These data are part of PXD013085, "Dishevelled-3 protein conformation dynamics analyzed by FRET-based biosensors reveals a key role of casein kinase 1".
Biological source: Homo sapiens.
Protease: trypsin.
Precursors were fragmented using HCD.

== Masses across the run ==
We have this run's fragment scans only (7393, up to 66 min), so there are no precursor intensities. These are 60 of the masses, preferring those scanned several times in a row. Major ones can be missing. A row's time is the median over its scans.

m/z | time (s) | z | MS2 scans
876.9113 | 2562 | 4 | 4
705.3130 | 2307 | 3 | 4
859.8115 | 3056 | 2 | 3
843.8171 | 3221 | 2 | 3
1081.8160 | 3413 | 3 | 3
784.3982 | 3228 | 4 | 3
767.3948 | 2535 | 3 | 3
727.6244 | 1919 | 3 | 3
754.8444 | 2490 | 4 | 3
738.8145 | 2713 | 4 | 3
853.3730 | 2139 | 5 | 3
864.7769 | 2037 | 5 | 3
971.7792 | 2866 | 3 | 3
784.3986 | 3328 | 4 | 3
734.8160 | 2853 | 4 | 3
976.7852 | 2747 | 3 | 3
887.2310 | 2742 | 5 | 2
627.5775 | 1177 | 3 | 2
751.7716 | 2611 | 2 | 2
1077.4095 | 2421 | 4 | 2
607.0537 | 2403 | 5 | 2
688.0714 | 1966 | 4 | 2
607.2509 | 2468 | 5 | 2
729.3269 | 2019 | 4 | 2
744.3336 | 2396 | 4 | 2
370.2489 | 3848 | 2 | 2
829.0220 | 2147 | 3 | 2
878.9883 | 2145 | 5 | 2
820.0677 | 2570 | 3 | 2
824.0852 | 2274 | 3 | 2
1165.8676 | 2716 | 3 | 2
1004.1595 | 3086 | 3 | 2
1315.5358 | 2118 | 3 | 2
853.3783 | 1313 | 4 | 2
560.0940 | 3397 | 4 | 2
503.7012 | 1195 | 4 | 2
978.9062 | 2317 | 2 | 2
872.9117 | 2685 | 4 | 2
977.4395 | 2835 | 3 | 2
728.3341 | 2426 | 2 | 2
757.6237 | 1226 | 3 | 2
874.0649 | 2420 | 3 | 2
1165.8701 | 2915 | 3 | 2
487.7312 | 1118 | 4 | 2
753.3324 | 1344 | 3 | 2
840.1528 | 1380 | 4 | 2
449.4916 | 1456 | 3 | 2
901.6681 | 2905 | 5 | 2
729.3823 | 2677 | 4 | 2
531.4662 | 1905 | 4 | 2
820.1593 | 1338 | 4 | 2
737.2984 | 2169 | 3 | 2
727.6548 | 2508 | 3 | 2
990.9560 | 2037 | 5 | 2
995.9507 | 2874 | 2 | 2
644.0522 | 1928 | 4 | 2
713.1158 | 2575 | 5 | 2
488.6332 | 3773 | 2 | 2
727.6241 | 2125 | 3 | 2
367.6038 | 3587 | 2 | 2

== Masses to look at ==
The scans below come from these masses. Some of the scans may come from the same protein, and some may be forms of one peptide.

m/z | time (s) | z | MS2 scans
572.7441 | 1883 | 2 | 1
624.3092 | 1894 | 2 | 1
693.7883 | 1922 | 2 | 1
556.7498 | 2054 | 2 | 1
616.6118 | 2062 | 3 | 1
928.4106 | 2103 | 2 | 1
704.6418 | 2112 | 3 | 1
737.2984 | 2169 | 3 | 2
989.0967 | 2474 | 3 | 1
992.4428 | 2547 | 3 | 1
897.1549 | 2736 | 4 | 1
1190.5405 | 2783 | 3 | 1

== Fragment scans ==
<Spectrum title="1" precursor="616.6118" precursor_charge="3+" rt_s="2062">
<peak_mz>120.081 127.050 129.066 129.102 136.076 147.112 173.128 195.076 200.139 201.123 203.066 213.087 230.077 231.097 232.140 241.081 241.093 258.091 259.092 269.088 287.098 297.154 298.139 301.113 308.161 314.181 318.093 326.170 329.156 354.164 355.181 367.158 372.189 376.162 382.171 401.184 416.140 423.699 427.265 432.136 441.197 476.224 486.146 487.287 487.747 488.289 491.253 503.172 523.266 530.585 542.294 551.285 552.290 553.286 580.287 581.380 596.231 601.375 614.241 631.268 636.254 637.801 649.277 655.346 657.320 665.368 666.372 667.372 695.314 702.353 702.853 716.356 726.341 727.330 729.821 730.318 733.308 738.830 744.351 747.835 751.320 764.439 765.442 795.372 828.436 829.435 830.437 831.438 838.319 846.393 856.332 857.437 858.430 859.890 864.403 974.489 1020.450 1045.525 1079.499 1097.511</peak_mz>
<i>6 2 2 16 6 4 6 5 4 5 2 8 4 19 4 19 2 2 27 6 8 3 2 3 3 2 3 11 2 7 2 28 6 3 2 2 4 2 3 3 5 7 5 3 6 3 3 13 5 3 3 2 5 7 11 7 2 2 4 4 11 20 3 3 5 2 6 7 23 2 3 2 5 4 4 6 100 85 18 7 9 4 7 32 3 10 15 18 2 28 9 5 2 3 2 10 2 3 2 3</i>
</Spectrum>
Ranked matches:
1. EEISDDNAKLPC(+57.02)FN(-17.03)GR (prob. 0.75)
Source protein: Segment polarity protein dishevelled homolog DVL-3 (DVL3, Q92997), if the peptide is right
Assignments: 232.140 = y2 | 329.156 = y3 | 476.224 = y4 | 636.254 = y5 | 733.308 = y6 | 367.158 = y6(2+) | 846.393 = y7 | 423.699 = y7(2+) | 974.489 = y8 | 487.747 = y8(2+) | 1045.525 = y9 | 523.266 = y9(2+) | 580.287 = y10(2+) | 637.801 = y11(2+) | 695.314 = y12(2+) | 738.830 = y13(2+) | 795.372 = y14(2+) | 530.585 = y14(3+) | 859.890 = y15(2+) | 259.092 = b2 | 729.821 = y13-H2O(2+) | 730.318 = y13-NH3(2+) | 241.081 = b2-H2O | 354.164 = b3-H2O | 441.197 = b4-H2O | 856.332 = b8-H2O | 1097.511 = b10-H2O | 231.097 = a2 | 173.128 = IS-CO internal | 200.139 = AK internal | 201.123 = IS internal | 203.066 = SD internal | 230.077 = DN internal | 258.091 = PC(+57.02) internal | 301.113 = DNA internal | 314.181 = NAK internal | 318.093 = SDD internal | 416.140 = DDNA internal | 427.265 = NAKL internal | 432.136 = SDDN internal | 120.081 = imm(F)

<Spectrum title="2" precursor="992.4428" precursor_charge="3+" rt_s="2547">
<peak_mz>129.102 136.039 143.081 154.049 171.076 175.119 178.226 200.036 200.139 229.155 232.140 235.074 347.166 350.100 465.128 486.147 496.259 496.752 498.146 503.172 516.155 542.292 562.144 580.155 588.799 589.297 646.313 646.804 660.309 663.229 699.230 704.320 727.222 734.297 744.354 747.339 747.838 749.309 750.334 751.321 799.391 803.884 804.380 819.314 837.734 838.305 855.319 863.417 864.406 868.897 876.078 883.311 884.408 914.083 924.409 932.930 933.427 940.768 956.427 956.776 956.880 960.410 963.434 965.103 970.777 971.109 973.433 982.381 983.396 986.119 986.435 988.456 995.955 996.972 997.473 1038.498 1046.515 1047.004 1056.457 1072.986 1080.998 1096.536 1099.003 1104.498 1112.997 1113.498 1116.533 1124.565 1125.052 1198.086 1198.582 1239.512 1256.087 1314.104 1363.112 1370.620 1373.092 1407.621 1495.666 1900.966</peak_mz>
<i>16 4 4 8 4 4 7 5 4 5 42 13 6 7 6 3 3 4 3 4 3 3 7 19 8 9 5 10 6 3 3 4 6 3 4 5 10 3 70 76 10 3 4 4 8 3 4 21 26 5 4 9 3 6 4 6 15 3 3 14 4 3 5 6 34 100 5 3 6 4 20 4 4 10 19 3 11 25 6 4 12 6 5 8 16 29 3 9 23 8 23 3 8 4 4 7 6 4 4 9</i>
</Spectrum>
Ranked matches:
1. SM(+15.99)DDDFGVVKEEISDDNAKLPC(+57.02)FN(+0.98)GR (prob. 0.99)
Source protein: Segment polarity protein dishevelled homolog DVL-3 (DVL3, Q92997)
Assignments: 175.119 = y1 | 232.140 = y2 | 347.166 = y3 | 751.321 = y6 | 864.406 = y7 | 496.752 = y8(2+) | 589.297 = y10(2+) | 646.804 = y11(2+) | 1407.621 = y12 | 704.320 = y12(2+) | 747.838 = y13(2+) | 804.380 = y14(2+) | 868.897 = y15(2+) | 933.427 = y16(2+) | 997.473 = y17(2+) | 1047.004 = y18(2+) | 1096.536 = y19(2+) | 1125.052 = y20(2+) | 1198.582 = y21(2+) | 1256.087 = y22(2+) | 876.078 = y23(3+) | 963.434 = y25(3+) | 235.074 = b2 | 350.100 = b3 | 465.128 = b4 | 580.155 = b5 | 727.222 = b6 | 883.311 = b8 | 982.381 = b9 | 1239.512 = b11 | 956.880 = b17(2+) | 1056.457 = b19(2+) | 1112.997 = b20(2+) | 734.297 = y6-NH3 | 1046.515 = y9-NH3 | 924.409 = y16-H2O(2+) | 988.456 = y17-H2O(2+) | 1038.498 = y18-NH3(2+) | 1116.533 = y20-NH3(2+) | 171.076 = b2-CH4SO | 516.155 = b5-CH4SO | 562.144 = b5-H2O | 663.229 = b6-CH4SO | 819.314 = b8-CH4SO | 983.396 = b18-H2O(2+) | 1104.498 = b20-NH3(2+) | 699.230 = a6 | 855.319 = a8 | 971.109 = prec-CH4SO(3+) | 986.435 = prec-H2O(3+) | 200.139 = AK internal | 1113.498 = b20(2+) isotope

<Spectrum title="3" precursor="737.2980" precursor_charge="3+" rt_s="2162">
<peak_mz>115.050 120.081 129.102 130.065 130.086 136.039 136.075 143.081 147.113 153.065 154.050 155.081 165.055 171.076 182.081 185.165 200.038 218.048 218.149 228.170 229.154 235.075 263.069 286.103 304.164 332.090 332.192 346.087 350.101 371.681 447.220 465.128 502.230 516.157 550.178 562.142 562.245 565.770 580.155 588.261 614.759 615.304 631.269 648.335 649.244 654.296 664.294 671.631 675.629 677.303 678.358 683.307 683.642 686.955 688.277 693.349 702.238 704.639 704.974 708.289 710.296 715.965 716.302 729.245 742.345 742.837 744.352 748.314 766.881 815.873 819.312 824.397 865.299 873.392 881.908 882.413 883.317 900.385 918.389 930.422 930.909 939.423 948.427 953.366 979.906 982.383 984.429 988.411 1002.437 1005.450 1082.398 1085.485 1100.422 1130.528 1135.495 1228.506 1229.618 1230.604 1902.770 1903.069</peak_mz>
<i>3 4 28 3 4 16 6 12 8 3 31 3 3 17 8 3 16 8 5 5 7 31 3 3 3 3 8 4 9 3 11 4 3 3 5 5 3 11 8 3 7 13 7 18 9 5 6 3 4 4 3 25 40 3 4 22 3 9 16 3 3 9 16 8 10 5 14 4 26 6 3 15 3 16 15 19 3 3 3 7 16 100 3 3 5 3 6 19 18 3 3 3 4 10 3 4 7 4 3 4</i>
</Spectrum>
Against scan 2, the neutral mass is about 765.43 Da lighter. The peaks in common include scan 2's b2, b3, b4, b5, b8 and b9. Shifted by that mass, divided by the ion's charge: scan 2's y17(2+) to 614.759 (y10(2+) here), y18(2+) to 664.294 (y11(2+) here), y20(2+) to 742.345 (y13(2+) here), y21(2+) to 815.873 (y14(2+) here), y25(3+) to 708.289 (y18(3+) here).
Ranked matches:
1. SM(+15.99)DDDFGVVKEEIS(+79.97)DDNAK (prob. 0.99)
Source protein: Segment polarity protein dishevelled homolog DVL-3 (DVL3, Q92997)
Assignments: 147.113 = y1 | 218.149 = y2 | 332.192 = y3 | 447.220 = y4 | 562.245 = y5 | 729.245 = y6 | 1100.422 = y9 | 1228.506 = y10 | 614.759 = y10(2+) | 664.294 = y11(2+) | 742.345 = y13(2+) | 815.873 = y14(2+) | 873.392 = y15(2+) | 930.909 = y16(2+) | 988.411 = y17(2+) | 708.289 = y18(3+) | 235.075 = b2 | 350.101 = b3 | 465.128 = b4 | 580.155 = b5 | 883.317 = b8 | 982.383 = b9 | 129.102 = y1-H2O | 130.086 = y1-NH3 | 631.269 = y6-H3PO4 | 744.352 = y7-H3PO4 | 953.366 = y8-H2O | 1002.437 = y9-H3PO4 | 1082.398 = y9-H2O | 1130.528 = y10-H3PO4 | 565.770 = y10-H3PO4(2+) | 615.304 = y11-H3PO4(2+) | 693.349 = y13-H3PO4(2+) | 766.881 = y14-H3PO4(2+) | 824.397 = y15-H3PO4(2+) | 881.908 = y16-H3PO4(2+) | 939.423 = y17-H3PO4(2+) | 979.906 = y17-NH3(2+) | 171.076 = b2-CH4SO | 286.103 = b3-CH4SO | 332.090 = b3-H2O | 516.157 = b5-CH4SO | 562.142 = b5-H2O | 819.312 = b8-CH4SO | 865.299 = b8-H2O | 918.389 = b9-CH4SO | 704.639 = prec-H3PO4(3+) | 715.965 = prec-CH4SO(3+) | 228.170 = VK internal | 263.069 = M(+15.99)D internal | 304.164 = FGV internal | 346.087 = DDD internal | 120.081 = imm(F) | 704.974 = prec-H3PO4(3+) isotope | 716.302 = prec-CH4SO(3+) isotope | 882.413 = y16-H3PO4(2+) isotope

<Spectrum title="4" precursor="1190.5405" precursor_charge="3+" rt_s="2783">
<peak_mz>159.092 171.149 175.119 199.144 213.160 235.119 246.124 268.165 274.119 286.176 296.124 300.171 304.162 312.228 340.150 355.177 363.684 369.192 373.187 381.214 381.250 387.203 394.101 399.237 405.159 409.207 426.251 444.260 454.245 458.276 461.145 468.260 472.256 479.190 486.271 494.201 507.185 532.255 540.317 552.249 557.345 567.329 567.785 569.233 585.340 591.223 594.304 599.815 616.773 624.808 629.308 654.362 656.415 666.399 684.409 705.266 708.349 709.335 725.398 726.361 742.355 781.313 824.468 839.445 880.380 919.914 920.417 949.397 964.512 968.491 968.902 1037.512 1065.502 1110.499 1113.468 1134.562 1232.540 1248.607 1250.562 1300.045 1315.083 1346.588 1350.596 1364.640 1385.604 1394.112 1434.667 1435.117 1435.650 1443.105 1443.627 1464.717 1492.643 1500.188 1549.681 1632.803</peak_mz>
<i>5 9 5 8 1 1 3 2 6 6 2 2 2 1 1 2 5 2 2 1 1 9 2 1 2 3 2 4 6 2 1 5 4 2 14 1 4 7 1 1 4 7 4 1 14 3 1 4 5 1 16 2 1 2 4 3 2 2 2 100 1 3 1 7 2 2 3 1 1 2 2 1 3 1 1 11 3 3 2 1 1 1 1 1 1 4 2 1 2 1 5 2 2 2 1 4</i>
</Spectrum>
Ranked matches:
1. VVSWLVSAEGSHPDPAPFC(+57.02)ADNPS(+79.97)ELPPPMER selected as M+1 (prob. 0.99)
Source protein: Segment polarity protein dishevelled homolog DVL-3 (DVL3, Q92997)
Assignments: 175.119 = y1 | 304.162 = y2 | 532.255 = y4 | 629.308 = y5 | 726.361 = y6 | 363.684 = y6(2+) | 839.445 = y7 | 968.491 = y8 | 1232.540 = y10 | 616.773 = y10(2+) | 1346.588 = y11 | 968.902 = y16(2+) | 1443.105 = y26(2+) | 1492.643 = y27(2+) | 199.144 = b2 | 286.176 = b3 | 472.256 = b4 | 585.340 = b5 | 684.409 = b6 | 1464.717 = b14 | 1632.803 = b16 | 708.349 = y6-H2O | 709.335 = y6-NH3 | 1037.512 = y9-H3PO4 | 1134.562 = y10-H3PO4 | 567.785 = y10-H3PO4(2+) | 1248.607 = y11-H3PO4 | 624.808 = y11-H3PO4(2+) | 1434.667 = y13-H3PO4 | 919.914 = y16-H3PO4(2+) | 1250.562 = y23-H3PO4(2+) | 1315.083 = y24-H3PO4(2+) | 1350.596 = y25-H3PO4(2+) | 1394.112 = y26-H3PO4(2+) | 1500.188 = y28-H3PO4(2+) | 268.165 = b3-H2O | 454.245 = b4-H2O | 567.329 = b5-H2O | 666.399 = b6-H2O | 824.468 = b8-H2O | 171.149 = a2 | 444.260 = a4 | 557.345 = a5 | 656.415 = a6 | 213.160 = LV internal | 235.119 = HP internal | 246.124 = SW-CO internal | 274.119 = SW internal | 300.171 = WL internal | 355.177 = VSW-H2O internal | 369.192 = SWL-H2O internal | 373.187 = VSW internal | 387.203 = SWL internal | 394.101 = PS(+79.97)E internal | 399.237 = WLV internal | 405.159 = PFC(+57.02) internal | 461.145 = C(+57.02)ADN internal | 486.271 = VSWL internal | 507.185 = PS(+79.97)EL internal | 552.249 = PPPME internal | 591.223 = PFC(+57.02)AD internal | 705.266 = PFC(+57.02)ADN internal | 159.092 = imm(W) | 920.417 = y16-H3PO4(2+) isotope

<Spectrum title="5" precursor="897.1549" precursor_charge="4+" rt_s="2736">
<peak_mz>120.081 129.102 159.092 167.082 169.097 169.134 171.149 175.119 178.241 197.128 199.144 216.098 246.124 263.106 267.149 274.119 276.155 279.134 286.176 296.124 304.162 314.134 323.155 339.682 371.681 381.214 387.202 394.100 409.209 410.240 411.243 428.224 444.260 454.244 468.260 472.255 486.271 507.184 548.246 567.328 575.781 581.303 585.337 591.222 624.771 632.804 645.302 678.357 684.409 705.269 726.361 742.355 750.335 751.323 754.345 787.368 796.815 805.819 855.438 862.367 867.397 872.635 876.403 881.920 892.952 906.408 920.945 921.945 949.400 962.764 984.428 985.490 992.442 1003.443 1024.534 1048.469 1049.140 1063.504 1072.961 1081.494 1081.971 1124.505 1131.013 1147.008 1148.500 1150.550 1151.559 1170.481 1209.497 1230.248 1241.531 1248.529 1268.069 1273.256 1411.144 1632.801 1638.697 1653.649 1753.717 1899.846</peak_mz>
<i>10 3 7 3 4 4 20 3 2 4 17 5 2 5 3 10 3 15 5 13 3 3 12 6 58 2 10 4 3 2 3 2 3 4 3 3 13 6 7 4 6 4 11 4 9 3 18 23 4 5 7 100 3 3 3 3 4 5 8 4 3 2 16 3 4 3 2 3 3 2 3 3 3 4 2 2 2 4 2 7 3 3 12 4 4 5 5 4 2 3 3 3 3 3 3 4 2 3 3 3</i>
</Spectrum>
Ranked matches:
1. VVSWLVSAEGSHPDPAPFC(+57.02)ADNPS(+79.97)ELPPPM(+15.99)ER selected as M+1 (prob. 0.85)
Source protein: Segment polarity protein dishevelled homolog DVL-3 (DVL3, Q92997)
Assignments: 175.119 = y1 | 304.162 = y2 | 548.246 = y4 | 645.302 = y5 | 323.155 = y5(2+) | 742.355 = y6 | 371.681 = y6(2+) | 855.438 = y7 | 428.224 = y7(2+) | 1248.529 = y10 | 624.771 = y10(2+) | 199.144 = b2 | 286.176 = b3 | 472.255 = b4 | 585.337 = b5 | 684.409 = b6 | 1632.801 = b16 | 581.303 = y5-CH4SO | 678.357 = y6-CH4SO | 339.682 = y6-CH4SO(2+) | 1150.550 = y10-H3PO4 | 575.781 = y10-H3PO4(2+) | 632.804 = y11-H3PO4(2+) | 454.244 = b4-H2O | 567.328 = b5-H2O | 171.149 = a2 | 444.260 = a4 | 169.097 = PA internal | 246.124 = SW-CO internal | 274.119 = SW internal | 387.202 = SWL internal | 394.100 = PS(+79.97)E internal | 486.271 = VSWL internal | 507.184 = PS(+79.97)EL internal | 591.222 = PFC(+57.02)AD internal | 705.269 = PFC(+57.02)ADN internal | 120.081 = imm(F) | 159.092 = imm(W) | 1151.559 = y10-H3PO4 isotope

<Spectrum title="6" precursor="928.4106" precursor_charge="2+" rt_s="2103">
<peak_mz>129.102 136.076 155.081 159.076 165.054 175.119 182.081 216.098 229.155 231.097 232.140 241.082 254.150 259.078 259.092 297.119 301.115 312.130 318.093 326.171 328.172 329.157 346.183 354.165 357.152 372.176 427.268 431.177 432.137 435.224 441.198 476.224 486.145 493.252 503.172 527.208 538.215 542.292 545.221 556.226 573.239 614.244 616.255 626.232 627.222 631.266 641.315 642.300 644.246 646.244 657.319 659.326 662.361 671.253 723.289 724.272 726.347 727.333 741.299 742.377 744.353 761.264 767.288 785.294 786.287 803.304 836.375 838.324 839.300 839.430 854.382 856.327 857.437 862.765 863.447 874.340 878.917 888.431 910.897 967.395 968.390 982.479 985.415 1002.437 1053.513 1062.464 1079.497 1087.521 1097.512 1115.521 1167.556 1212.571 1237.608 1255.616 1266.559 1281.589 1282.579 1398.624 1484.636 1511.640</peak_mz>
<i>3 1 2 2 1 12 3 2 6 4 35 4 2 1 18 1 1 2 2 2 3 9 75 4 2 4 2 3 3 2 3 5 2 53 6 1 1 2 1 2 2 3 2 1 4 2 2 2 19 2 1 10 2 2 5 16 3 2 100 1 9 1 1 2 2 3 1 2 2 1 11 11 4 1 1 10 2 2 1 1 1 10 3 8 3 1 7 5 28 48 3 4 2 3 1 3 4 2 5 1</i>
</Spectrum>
Ranked matches:
1. EEISDDNAKLPC(+47.98)FNGR (prob. 0.90)
Source protein: Segment polarity protein dishevelled homolog DVL-3 (DVL3, Q92997)
Assignments: 175.119 = y1 | 232.140 = y2 | 346.183 = y3 | 493.252 = y4 | 644.246 = y5 | 741.299 = y6 | 854.382 = y7 | 982.479 = y8 | 1053.513 = y9 | 1167.556 = y10 | 1282.579 = y11 | 1484.636 = y13 | 259.092 = b2 | 372.176 = b3 | 803.304 = b7 | 874.340 = b8 | 1002.437 = b9 | 1115.521 = b10 | 1212.571 = b11 | 328.172 = y3-H2O | 329.157 = y3-NH3 | 476.224 = y4-NH3 | 627.222 = y5-NH3 | 724.272 = y6-NH3 | 241.082 = b2-H2O | 354.165 = b3-H2O | 441.198 = b4-H2O | 556.226 = b5-H2O | 671.253 = b6-H2O | 785.294 = b7-H2O | 856.327 = b8-H2O | 985.415 = b9-NH3 | 1097.512 = b10-H2O | 231.097 = a2 | 1087.521 = a10 | 301.115 = DNA internal | 318.093 = SDD internal | 427.268 = NAKL internal | 431.177 = ISDD internal | 432.137 = SDDN internal

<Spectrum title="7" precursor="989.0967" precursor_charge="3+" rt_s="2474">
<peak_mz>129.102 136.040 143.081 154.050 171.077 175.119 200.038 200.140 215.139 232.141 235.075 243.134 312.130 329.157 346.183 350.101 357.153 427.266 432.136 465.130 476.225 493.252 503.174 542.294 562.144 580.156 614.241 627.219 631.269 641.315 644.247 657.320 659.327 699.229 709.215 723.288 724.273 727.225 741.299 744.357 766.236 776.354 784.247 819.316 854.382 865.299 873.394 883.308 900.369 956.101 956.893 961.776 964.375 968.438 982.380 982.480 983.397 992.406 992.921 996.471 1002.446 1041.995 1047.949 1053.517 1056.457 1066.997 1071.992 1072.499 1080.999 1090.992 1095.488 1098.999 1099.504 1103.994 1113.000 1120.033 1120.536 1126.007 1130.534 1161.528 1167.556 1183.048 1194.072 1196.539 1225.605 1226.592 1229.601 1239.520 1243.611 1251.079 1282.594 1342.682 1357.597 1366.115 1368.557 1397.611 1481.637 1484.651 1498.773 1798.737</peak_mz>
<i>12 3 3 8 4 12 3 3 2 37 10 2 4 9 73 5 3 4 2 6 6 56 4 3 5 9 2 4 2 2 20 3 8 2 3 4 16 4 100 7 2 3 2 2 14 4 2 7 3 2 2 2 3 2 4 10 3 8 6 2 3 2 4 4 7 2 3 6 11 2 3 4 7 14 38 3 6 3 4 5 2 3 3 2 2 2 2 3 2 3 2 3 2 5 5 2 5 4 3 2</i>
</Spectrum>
Against scan 2, the neutral mass is about 10.04 Da lighter. The peaks in common include scan 2's b8, b9, b11, b17(2+), b19(2+), b20(2+), y1 and y2. Moved by the same mass, divided by the ion's charge: scan 2's y6 to 741.299, y7 to 854.382, y12 to 1397.611, y18(2+) to 1041.995, y20(2+) to 1120.033.
Ranked matches:
1. SM(+15.99)DDDFGVVKEEISDDNAKLPC(+47.98)FNGR (prob. 0.90)
Source protein: Segment polarity protein dishevelled homolog DVL-3 (DVL3, Q92997)
Assignments: 175.119 = y1 | 232.141 = y2 | 346.183 = y3 | 493.252 = y4 | 644.247 = y5 | 741.299 = y6 | 854.382 = y7 | 982.480 = y8 | 1053.517 = y9 | 1167.556 = y10 | 1282.594 = y11 | 1397.611 = y12 | 1484.651 = y13 | 1041.995 = y18(2+) | 1120.033 = y20(2+) | 1251.079 = y22(2+) | 1366.115 = y24(2+) | 235.075 = b2 | 350.101 = b3 | 465.130 = b4 | 580.156 = b5 | 727.225 = b6 | 784.247 = b7 | 883.308 = b8 | 982.380 = b9 | 1239.520 = b11 | 1368.557 = b12 | 1481.637 = b13 | 1798.737 = b16 | 956.893 = b17(2+) | 992.406 = b18(2+) | 1056.457 = b19(2+) | 1113.000 = b20(2+) | 1161.528 = b21(2+) | 329.157 = y3-NH3 | 476.225 = y4-NH3 | 627.219 = y5-NH3 | 724.273 = y6-NH3 | 1357.597 = y24-NH3(2+) | 171.077 = b2-CH4SO | 562.144 = b5-H2O | 709.215 = b6-H2O | 766.236 = b7-H2O | 819.316 = b8-CH4SO | 865.299 = b8-H2O | 964.375 = b9-H2O | 983.397 = b18-H2O(2+) | 1047.949 = b19-NH3(2+) | 1103.994 = b20-H2O(2+) | 699.229 = a6 | 200.140 = AK internal | 215.139 = EI-CO internal | 243.134 = EI internal | 427.266 = NAKL internal | 432.136 = SDDN internal | 1120.536 = y20(2+) isotope

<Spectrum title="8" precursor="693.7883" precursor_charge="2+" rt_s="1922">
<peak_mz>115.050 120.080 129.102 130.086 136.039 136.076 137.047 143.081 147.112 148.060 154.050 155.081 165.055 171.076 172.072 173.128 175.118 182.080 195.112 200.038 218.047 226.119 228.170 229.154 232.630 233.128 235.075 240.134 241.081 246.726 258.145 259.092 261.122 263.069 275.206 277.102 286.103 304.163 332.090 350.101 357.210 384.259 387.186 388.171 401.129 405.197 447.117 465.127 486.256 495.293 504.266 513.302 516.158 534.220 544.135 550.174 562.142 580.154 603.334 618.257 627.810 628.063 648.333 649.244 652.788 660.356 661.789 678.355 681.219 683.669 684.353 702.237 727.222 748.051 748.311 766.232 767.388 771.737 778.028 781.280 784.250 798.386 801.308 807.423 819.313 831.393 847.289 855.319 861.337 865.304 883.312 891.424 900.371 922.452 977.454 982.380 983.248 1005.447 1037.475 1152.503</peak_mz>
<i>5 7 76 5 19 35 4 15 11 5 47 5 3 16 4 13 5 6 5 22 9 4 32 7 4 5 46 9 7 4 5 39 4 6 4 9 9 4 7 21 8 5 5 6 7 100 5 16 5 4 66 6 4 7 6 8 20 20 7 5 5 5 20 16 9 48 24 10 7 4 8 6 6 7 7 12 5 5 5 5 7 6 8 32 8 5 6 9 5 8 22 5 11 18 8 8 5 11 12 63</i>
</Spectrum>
Compared with scan 3, the neutral mass is about 823.31 Da lighter. The peaks in common include scan 3's b2, b3, b4, b5, b8 and b9. Moved by the same mass: that scan's y10 to 405.197 (y3 here).
Ranked matches:
1. SM(+15.99)DDDFGVVKEE (prob. 0.99)
Source protein: Segment polarity protein dishevelled homolog DVL-3 (DVL3, Q92997)
Assignments: 148.060 = y1 | 277.102 = y2 | 405.197 = y3 | 504.266 = y4 | 603.334 = y5 | 660.356 = y6 | 807.423 = y7 | 922.452 = y8 | 1037.475 = y9 | 1152.503 = y10 | 235.075 = b2 | 350.101 = b3 | 465.127 = b4 | 580.154 = b5 | 727.222 = b6 | 784.250 = b7 | 883.312 = b8 | 982.380 = b9 | 259.092 = y2-H2O | 387.186 = y3-H2O | 388.171 = y3-NH3 | 486.256 = y4-H2O | 171.076 = b2-CH4SO | 286.103 = b3-CH4SO | 332.090 = b3-H2O | 401.129 = b4-CH4SO | 447.117 = b4-H2O | 516.158 = b5-CH4SO | 562.142 = b5-H2O | 766.232 = b7-H2O | 819.313 = b8-CH4SO | 865.304 = b8-H2O | 855.319 = a8 | 661.789 = prec-CH4SO(2+) | 228.170 = VK internal | 240.134 = KE-H2O internal | 258.145 = KE internal | 263.069 = M(+15.99)D internal | 304.163 = FGV internal | 357.210 = VKE internal | 384.259 = GVVK internal | 120.080 = imm(F)

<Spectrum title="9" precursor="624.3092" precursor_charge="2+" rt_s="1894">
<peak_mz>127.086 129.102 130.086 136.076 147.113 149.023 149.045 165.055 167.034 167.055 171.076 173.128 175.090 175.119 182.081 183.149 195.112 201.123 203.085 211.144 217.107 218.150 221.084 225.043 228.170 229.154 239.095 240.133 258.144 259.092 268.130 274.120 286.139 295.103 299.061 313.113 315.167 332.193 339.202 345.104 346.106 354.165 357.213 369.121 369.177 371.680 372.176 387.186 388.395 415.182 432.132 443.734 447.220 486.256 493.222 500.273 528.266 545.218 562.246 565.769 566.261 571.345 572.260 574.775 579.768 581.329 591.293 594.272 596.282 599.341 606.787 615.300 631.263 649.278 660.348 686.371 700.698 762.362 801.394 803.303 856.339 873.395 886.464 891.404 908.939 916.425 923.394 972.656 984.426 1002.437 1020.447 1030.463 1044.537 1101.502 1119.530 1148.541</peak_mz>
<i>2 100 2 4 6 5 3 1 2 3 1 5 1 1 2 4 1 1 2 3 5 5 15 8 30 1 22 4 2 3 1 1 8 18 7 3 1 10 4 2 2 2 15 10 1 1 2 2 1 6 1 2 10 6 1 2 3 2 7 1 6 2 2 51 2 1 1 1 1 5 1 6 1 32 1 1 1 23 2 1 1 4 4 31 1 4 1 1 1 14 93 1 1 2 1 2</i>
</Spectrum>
Against scan 3, this peptide measures about 962.27 Da lighter. The peaks in common include scan 3's y1, y2, y3, y4 and y5.
Ranked matches:
1. VKEEISDDNAK (prob. 0.99)
Source protein: Segment polarity protein dishevelled homolog DVL-3 (DVL3, Q92997)
Assignments: 147.113 = y1 | 218.150 = y2 | 332.193 = y3 | 447.220 = y4 | 562.246 = y5 | 649.278 = y6 | 762.362 = y7 | 891.404 = y8 | 1020.447 = y9 | 1148.541 = y10 | 574.775 = y10(2+) | 228.170 = b2 | 357.213 = b3 | 486.256 = b4 | 599.341 = b5 | 686.371 = b6 | 801.394 = b7 | 916.425 = b8 | 1030.463 = b9 | 1101.502 = b10 | 129.102 = y1-H2O | 130.086 = y1-NH3 | 201.123 = y2-NH3 | 315.167 = y3-NH3 | 545.218 = y5-NH3 | 631.263 = y6-H2O | 873.395 = y8-H2O | 1002.437 = y9-H2O | 565.769 = y10-H2O(2+) | 566.261 = y10-NH3(2+) | 211.144 = b2-NH3 | 339.202 = b3-H2O | 581.329 = b5-H2O | 571.345 = a5 | 615.300 = prec-H2O(2+) | 240.133 = KE-H2O internal | 258.144 = KE internal | 259.092 = EE internal | 345.104 = DDN internal | 354.165 = EEI-H2O internal | 369.177 = KEE-H2O internal | 372.176 = EEI internal | 387.186 = KEE internal | 432.132 = SDDN internal | 500.273 = KEEI internal

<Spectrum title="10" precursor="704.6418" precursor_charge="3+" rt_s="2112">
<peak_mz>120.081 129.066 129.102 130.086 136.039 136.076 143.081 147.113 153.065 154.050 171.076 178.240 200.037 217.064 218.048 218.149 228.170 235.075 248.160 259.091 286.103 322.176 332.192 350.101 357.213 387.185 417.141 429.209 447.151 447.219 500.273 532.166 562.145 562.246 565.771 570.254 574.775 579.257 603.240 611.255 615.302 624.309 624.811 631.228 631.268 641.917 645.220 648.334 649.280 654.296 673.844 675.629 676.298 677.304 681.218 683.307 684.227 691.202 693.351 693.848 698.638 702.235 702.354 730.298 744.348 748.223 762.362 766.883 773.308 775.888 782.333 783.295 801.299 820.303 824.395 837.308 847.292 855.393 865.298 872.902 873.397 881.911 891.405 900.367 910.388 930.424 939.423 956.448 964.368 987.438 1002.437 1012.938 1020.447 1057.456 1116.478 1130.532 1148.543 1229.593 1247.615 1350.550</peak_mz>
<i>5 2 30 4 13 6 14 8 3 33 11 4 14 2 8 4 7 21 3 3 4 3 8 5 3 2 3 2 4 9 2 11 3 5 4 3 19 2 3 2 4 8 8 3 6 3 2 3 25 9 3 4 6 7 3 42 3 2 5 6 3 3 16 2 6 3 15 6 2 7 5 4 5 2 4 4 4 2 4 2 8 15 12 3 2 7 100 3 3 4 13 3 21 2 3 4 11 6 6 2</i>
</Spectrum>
Against scan 3, the neutral mass is about 97.97 Da lighter. The peaks in common include that scan's b2, b3, y1, y2, y3, y4 and y5. Shifted by that mass, divided by the ion's charge: scan 3's y15(2+) to 824.395, y16(2+) to 881.911, y17(2+) to 939.423, y18(3+) to 675.629.
Ranked matches:
1. SM(+15.99)DDD(-18.01)FGVVKEEISDDNAK (prob. 0.80)
2. SM(+15.99)DD(-18.01)DFGVVKEEISDDNAK (prob. 0.05)
Source protein: Segment polarity protein dishevelled homolog DVL-3 (DVL3, Q92997)
Assignments under the best match: 147.113 = y1 | 218.149 = y2 | 332.192 = y3 | 447.219 = y4 | 562.246 = y5 | 649.280 = y6 | 762.362 = y7 | 891.405 = y8 | 1020.447 = y9 | 1148.543 = y10 | 574.775 = y10(2+) | 1247.615 = y11 | 624.309 = y11(2+) | 673.844 = y12(2+) | 702.354 = y13(2+) | 775.888 = y14(2+) | 824.395 = y15(2+) | 881.911 = y16(2+) | 939.423 = y17(2+) | 1012.938 = y18(2+) | 675.629 = y18(3+) | 235.075 = b2 | 350.101 = b3 | 562.145 = b5 | 865.298 = b8 | 964.368 = b9 | 611.255 = b11(2+) | 1350.550 = b12 | 129.102 = y1-H2O | 130.086 = y1-NH3 | 429.209 = y4-H2O | 631.268 = y6-H2O | 744.348 = y7-H2O | 873.397 = y8-H2O | 1002.437 = y9-H2O | 1130.532 = y10-H2O | 565.771 = y10-H2O(2+) | 1229.593 = y11-H2O | 615.302 = y11-H2O(2+) | 693.351 = y13-H2O(2+) | 766.883 = y14-H2O(2+) | 872.902 = y16-H2O(2+) | 930.424 = y17-H2O(2+) | 171.076 = b2-CH4SO | 217.064 = b2-H2O | 286.103 = b3-CH4SO | 691.202 = b6-H2O | 702.235 = b7-CH4SO | 748.223 = b7-H2O | 801.299 = b8-CH4SO | 847.292 = b8-H2O | 900.367 = b9-CH4SO | 837.308 = a8 | 683.307 = prec-CH4SO(3+) | 698.638 = prec-H2O(3+) | 228.170 = VK internal | 259.091 = EE internal | 357.213 = VKE internal | 387.185 = KEE internal | 417.141 = DD(-18.01)FG internal | 500.273 = KEEI internal | 120.081 = imm(F) | 624.811 = y11(2+) isotope | 693.848 = y13-H2O(2+) isotope

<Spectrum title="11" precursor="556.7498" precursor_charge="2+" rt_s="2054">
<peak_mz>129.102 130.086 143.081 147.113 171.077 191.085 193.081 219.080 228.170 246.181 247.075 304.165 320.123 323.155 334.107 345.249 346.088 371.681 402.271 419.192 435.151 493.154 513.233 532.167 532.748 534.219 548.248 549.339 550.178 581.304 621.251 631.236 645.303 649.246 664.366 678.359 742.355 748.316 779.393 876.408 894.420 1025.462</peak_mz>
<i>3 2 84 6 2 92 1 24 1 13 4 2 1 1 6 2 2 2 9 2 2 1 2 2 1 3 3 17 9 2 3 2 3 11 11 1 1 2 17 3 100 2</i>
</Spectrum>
Ranked matches:
1. SMDDDFGVVK (prob. 0.99)
Source protein: Segment polarity protein dishevelled homolog DVL-3 (DVL3, Q92997)
Assignments: 147.113 = y1 | 246.181 = y2 | 345.249 = y3 | 402.271 = y4 | 549.339 = y5 | 664.366 = y6 | 779.393 = y7 | 894.420 = y8 | 1025.462 = y9 | 513.233 = y9(2+) | 219.080 = b2 | 334.107 = b3 | 129.102 = y1-H2O | 130.086 = y1-NH3 | 228.170 = y2-H2O | 876.408 = y8-H2O | 191.085 = a2 | 247.075 = MD internal | 304.165 = FGV internal | 320.123 = DFG internal | 346.088 = DDD internal | 419.192 = DFGV internal | 435.151 = DDFG internal | 493.154 = DDDF internal

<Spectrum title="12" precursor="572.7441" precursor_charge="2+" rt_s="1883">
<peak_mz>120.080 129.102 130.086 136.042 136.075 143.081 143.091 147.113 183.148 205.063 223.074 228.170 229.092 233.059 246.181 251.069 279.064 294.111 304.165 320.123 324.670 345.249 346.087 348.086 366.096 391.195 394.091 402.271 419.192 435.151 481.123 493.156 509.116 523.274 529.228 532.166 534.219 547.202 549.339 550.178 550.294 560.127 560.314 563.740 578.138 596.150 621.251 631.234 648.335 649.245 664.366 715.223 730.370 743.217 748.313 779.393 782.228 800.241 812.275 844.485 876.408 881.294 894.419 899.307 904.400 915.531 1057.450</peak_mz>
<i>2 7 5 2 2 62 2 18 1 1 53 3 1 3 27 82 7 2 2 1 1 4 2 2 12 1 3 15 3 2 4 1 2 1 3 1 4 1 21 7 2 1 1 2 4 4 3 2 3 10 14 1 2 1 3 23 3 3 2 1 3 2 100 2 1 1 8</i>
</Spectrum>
Against scan 11, the neutral mass is about 31.99 Da heavier. Shared peaks include scan 11's y1, y2, y3, y4, y5, y6, y7 and y8. Moved by the same mass, divided by the ion's charge: scan 11's b2 to 251.069, b3 to 366.096, y9 to 1057.450, y9(2+) to 529.228.
Ranked matches:
1. SM(+31.99)DDDFGVVK (prob. 0.90)
Source protein: Segment polarity protein dishevelled homolog DVL-3 (DVL3, Q92997)
Assignments: 147.113 = y1 | 246.181 = y2 | 345.249 = y3 | 402.271 = y4 | 549.339 = y5 | 664.366 = y6 | 779.393 = y7 | 894.419 = y8 | 1057.450 = y9 | 529.228 = y9(2+) | 251.069 = b2 | 366.096 = b3 | 481.123 = b4 | 596.150 = b5 | 743.217 = b6 | 800.241 = b7 | 899.307 = b8 | 129.102 = y1-H2O | 130.086 = y1-NH3 | 228.170 = y2-H2O | 876.408 = y8-H2O | 233.059 = b2-H2O | 348.086 = b3-H2O | 578.138 = b5-H2O | 782.228 = b7-H2O | 881.294 = b8-H2O | 223.074 = a2 | 715.223 = a6 | 563.740 = prec-H2O(2+) | 279.064 = M(+31.99)D internal | 304.165 = FGV internal | 320.123 = DFG internal | 346.087 = DDD internal | 394.091 = M(+31.99)DD internal | 419.192 = DFGV internal | 435.151 = DDFG internal | 493.156 = DDDF internal | 509.116 = M(+31.99)DDD internal | 120.080 = imm(F)

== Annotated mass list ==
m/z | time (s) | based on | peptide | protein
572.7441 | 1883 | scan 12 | SM(+31.99)DDDFGVVK | DVL3
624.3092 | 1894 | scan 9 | VKEEISDDNAK | DVL3
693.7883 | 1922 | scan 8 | SM(+15.99)DDDFGVVKEE | DVL3
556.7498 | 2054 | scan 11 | SMDDDFGVVK | DVL3
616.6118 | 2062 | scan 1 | EEISDDNAKLPC(+57.02)FN(-17.03)GR (uncertain) | DVL3, if the peptide is right
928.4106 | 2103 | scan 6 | EEISDDNAKLPC(+47.98)FNGR | DVL3
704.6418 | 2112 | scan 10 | SM(+15.99)DDD(-18.01)FGVVKEEISDDNAK (site uncertain) | DVL3
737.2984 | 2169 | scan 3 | SM(+15.99)DDDFGVVKEEIS(+79.97)DDNAK | DVL3
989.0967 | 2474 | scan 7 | SM(+15.99)DDDFGVVKEEISDDNAKLPC(+47.98)FNGR | DVL3
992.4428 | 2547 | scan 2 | SM(+15.99)DDDFGVVKEEISDDNAKLPC(+57.02)FN(+0.98)GR | DVL3
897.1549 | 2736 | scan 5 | VVSWLVSAEGSHPDPAPFC(+57.02)ADNPS(+79.97)ELPPPM(+15.99)ER selected as M+1 | DVL3
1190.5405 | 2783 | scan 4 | VVSWLVSAEGSHPDPAPFC(+57.02)ADNPS(+79.97)ELPPPMER selected as M+1 | DVL3

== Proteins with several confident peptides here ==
- Scans 2, 3, 4, 5, 6, 7, 8, 9, 10, 11 and 12: 7 peptides of Segment polarity protein dishevelled homolog DVL-3 (DVL3, Q92997). These scans cover residues 48-105 of its 716 residues. Scan 1 may belong here too.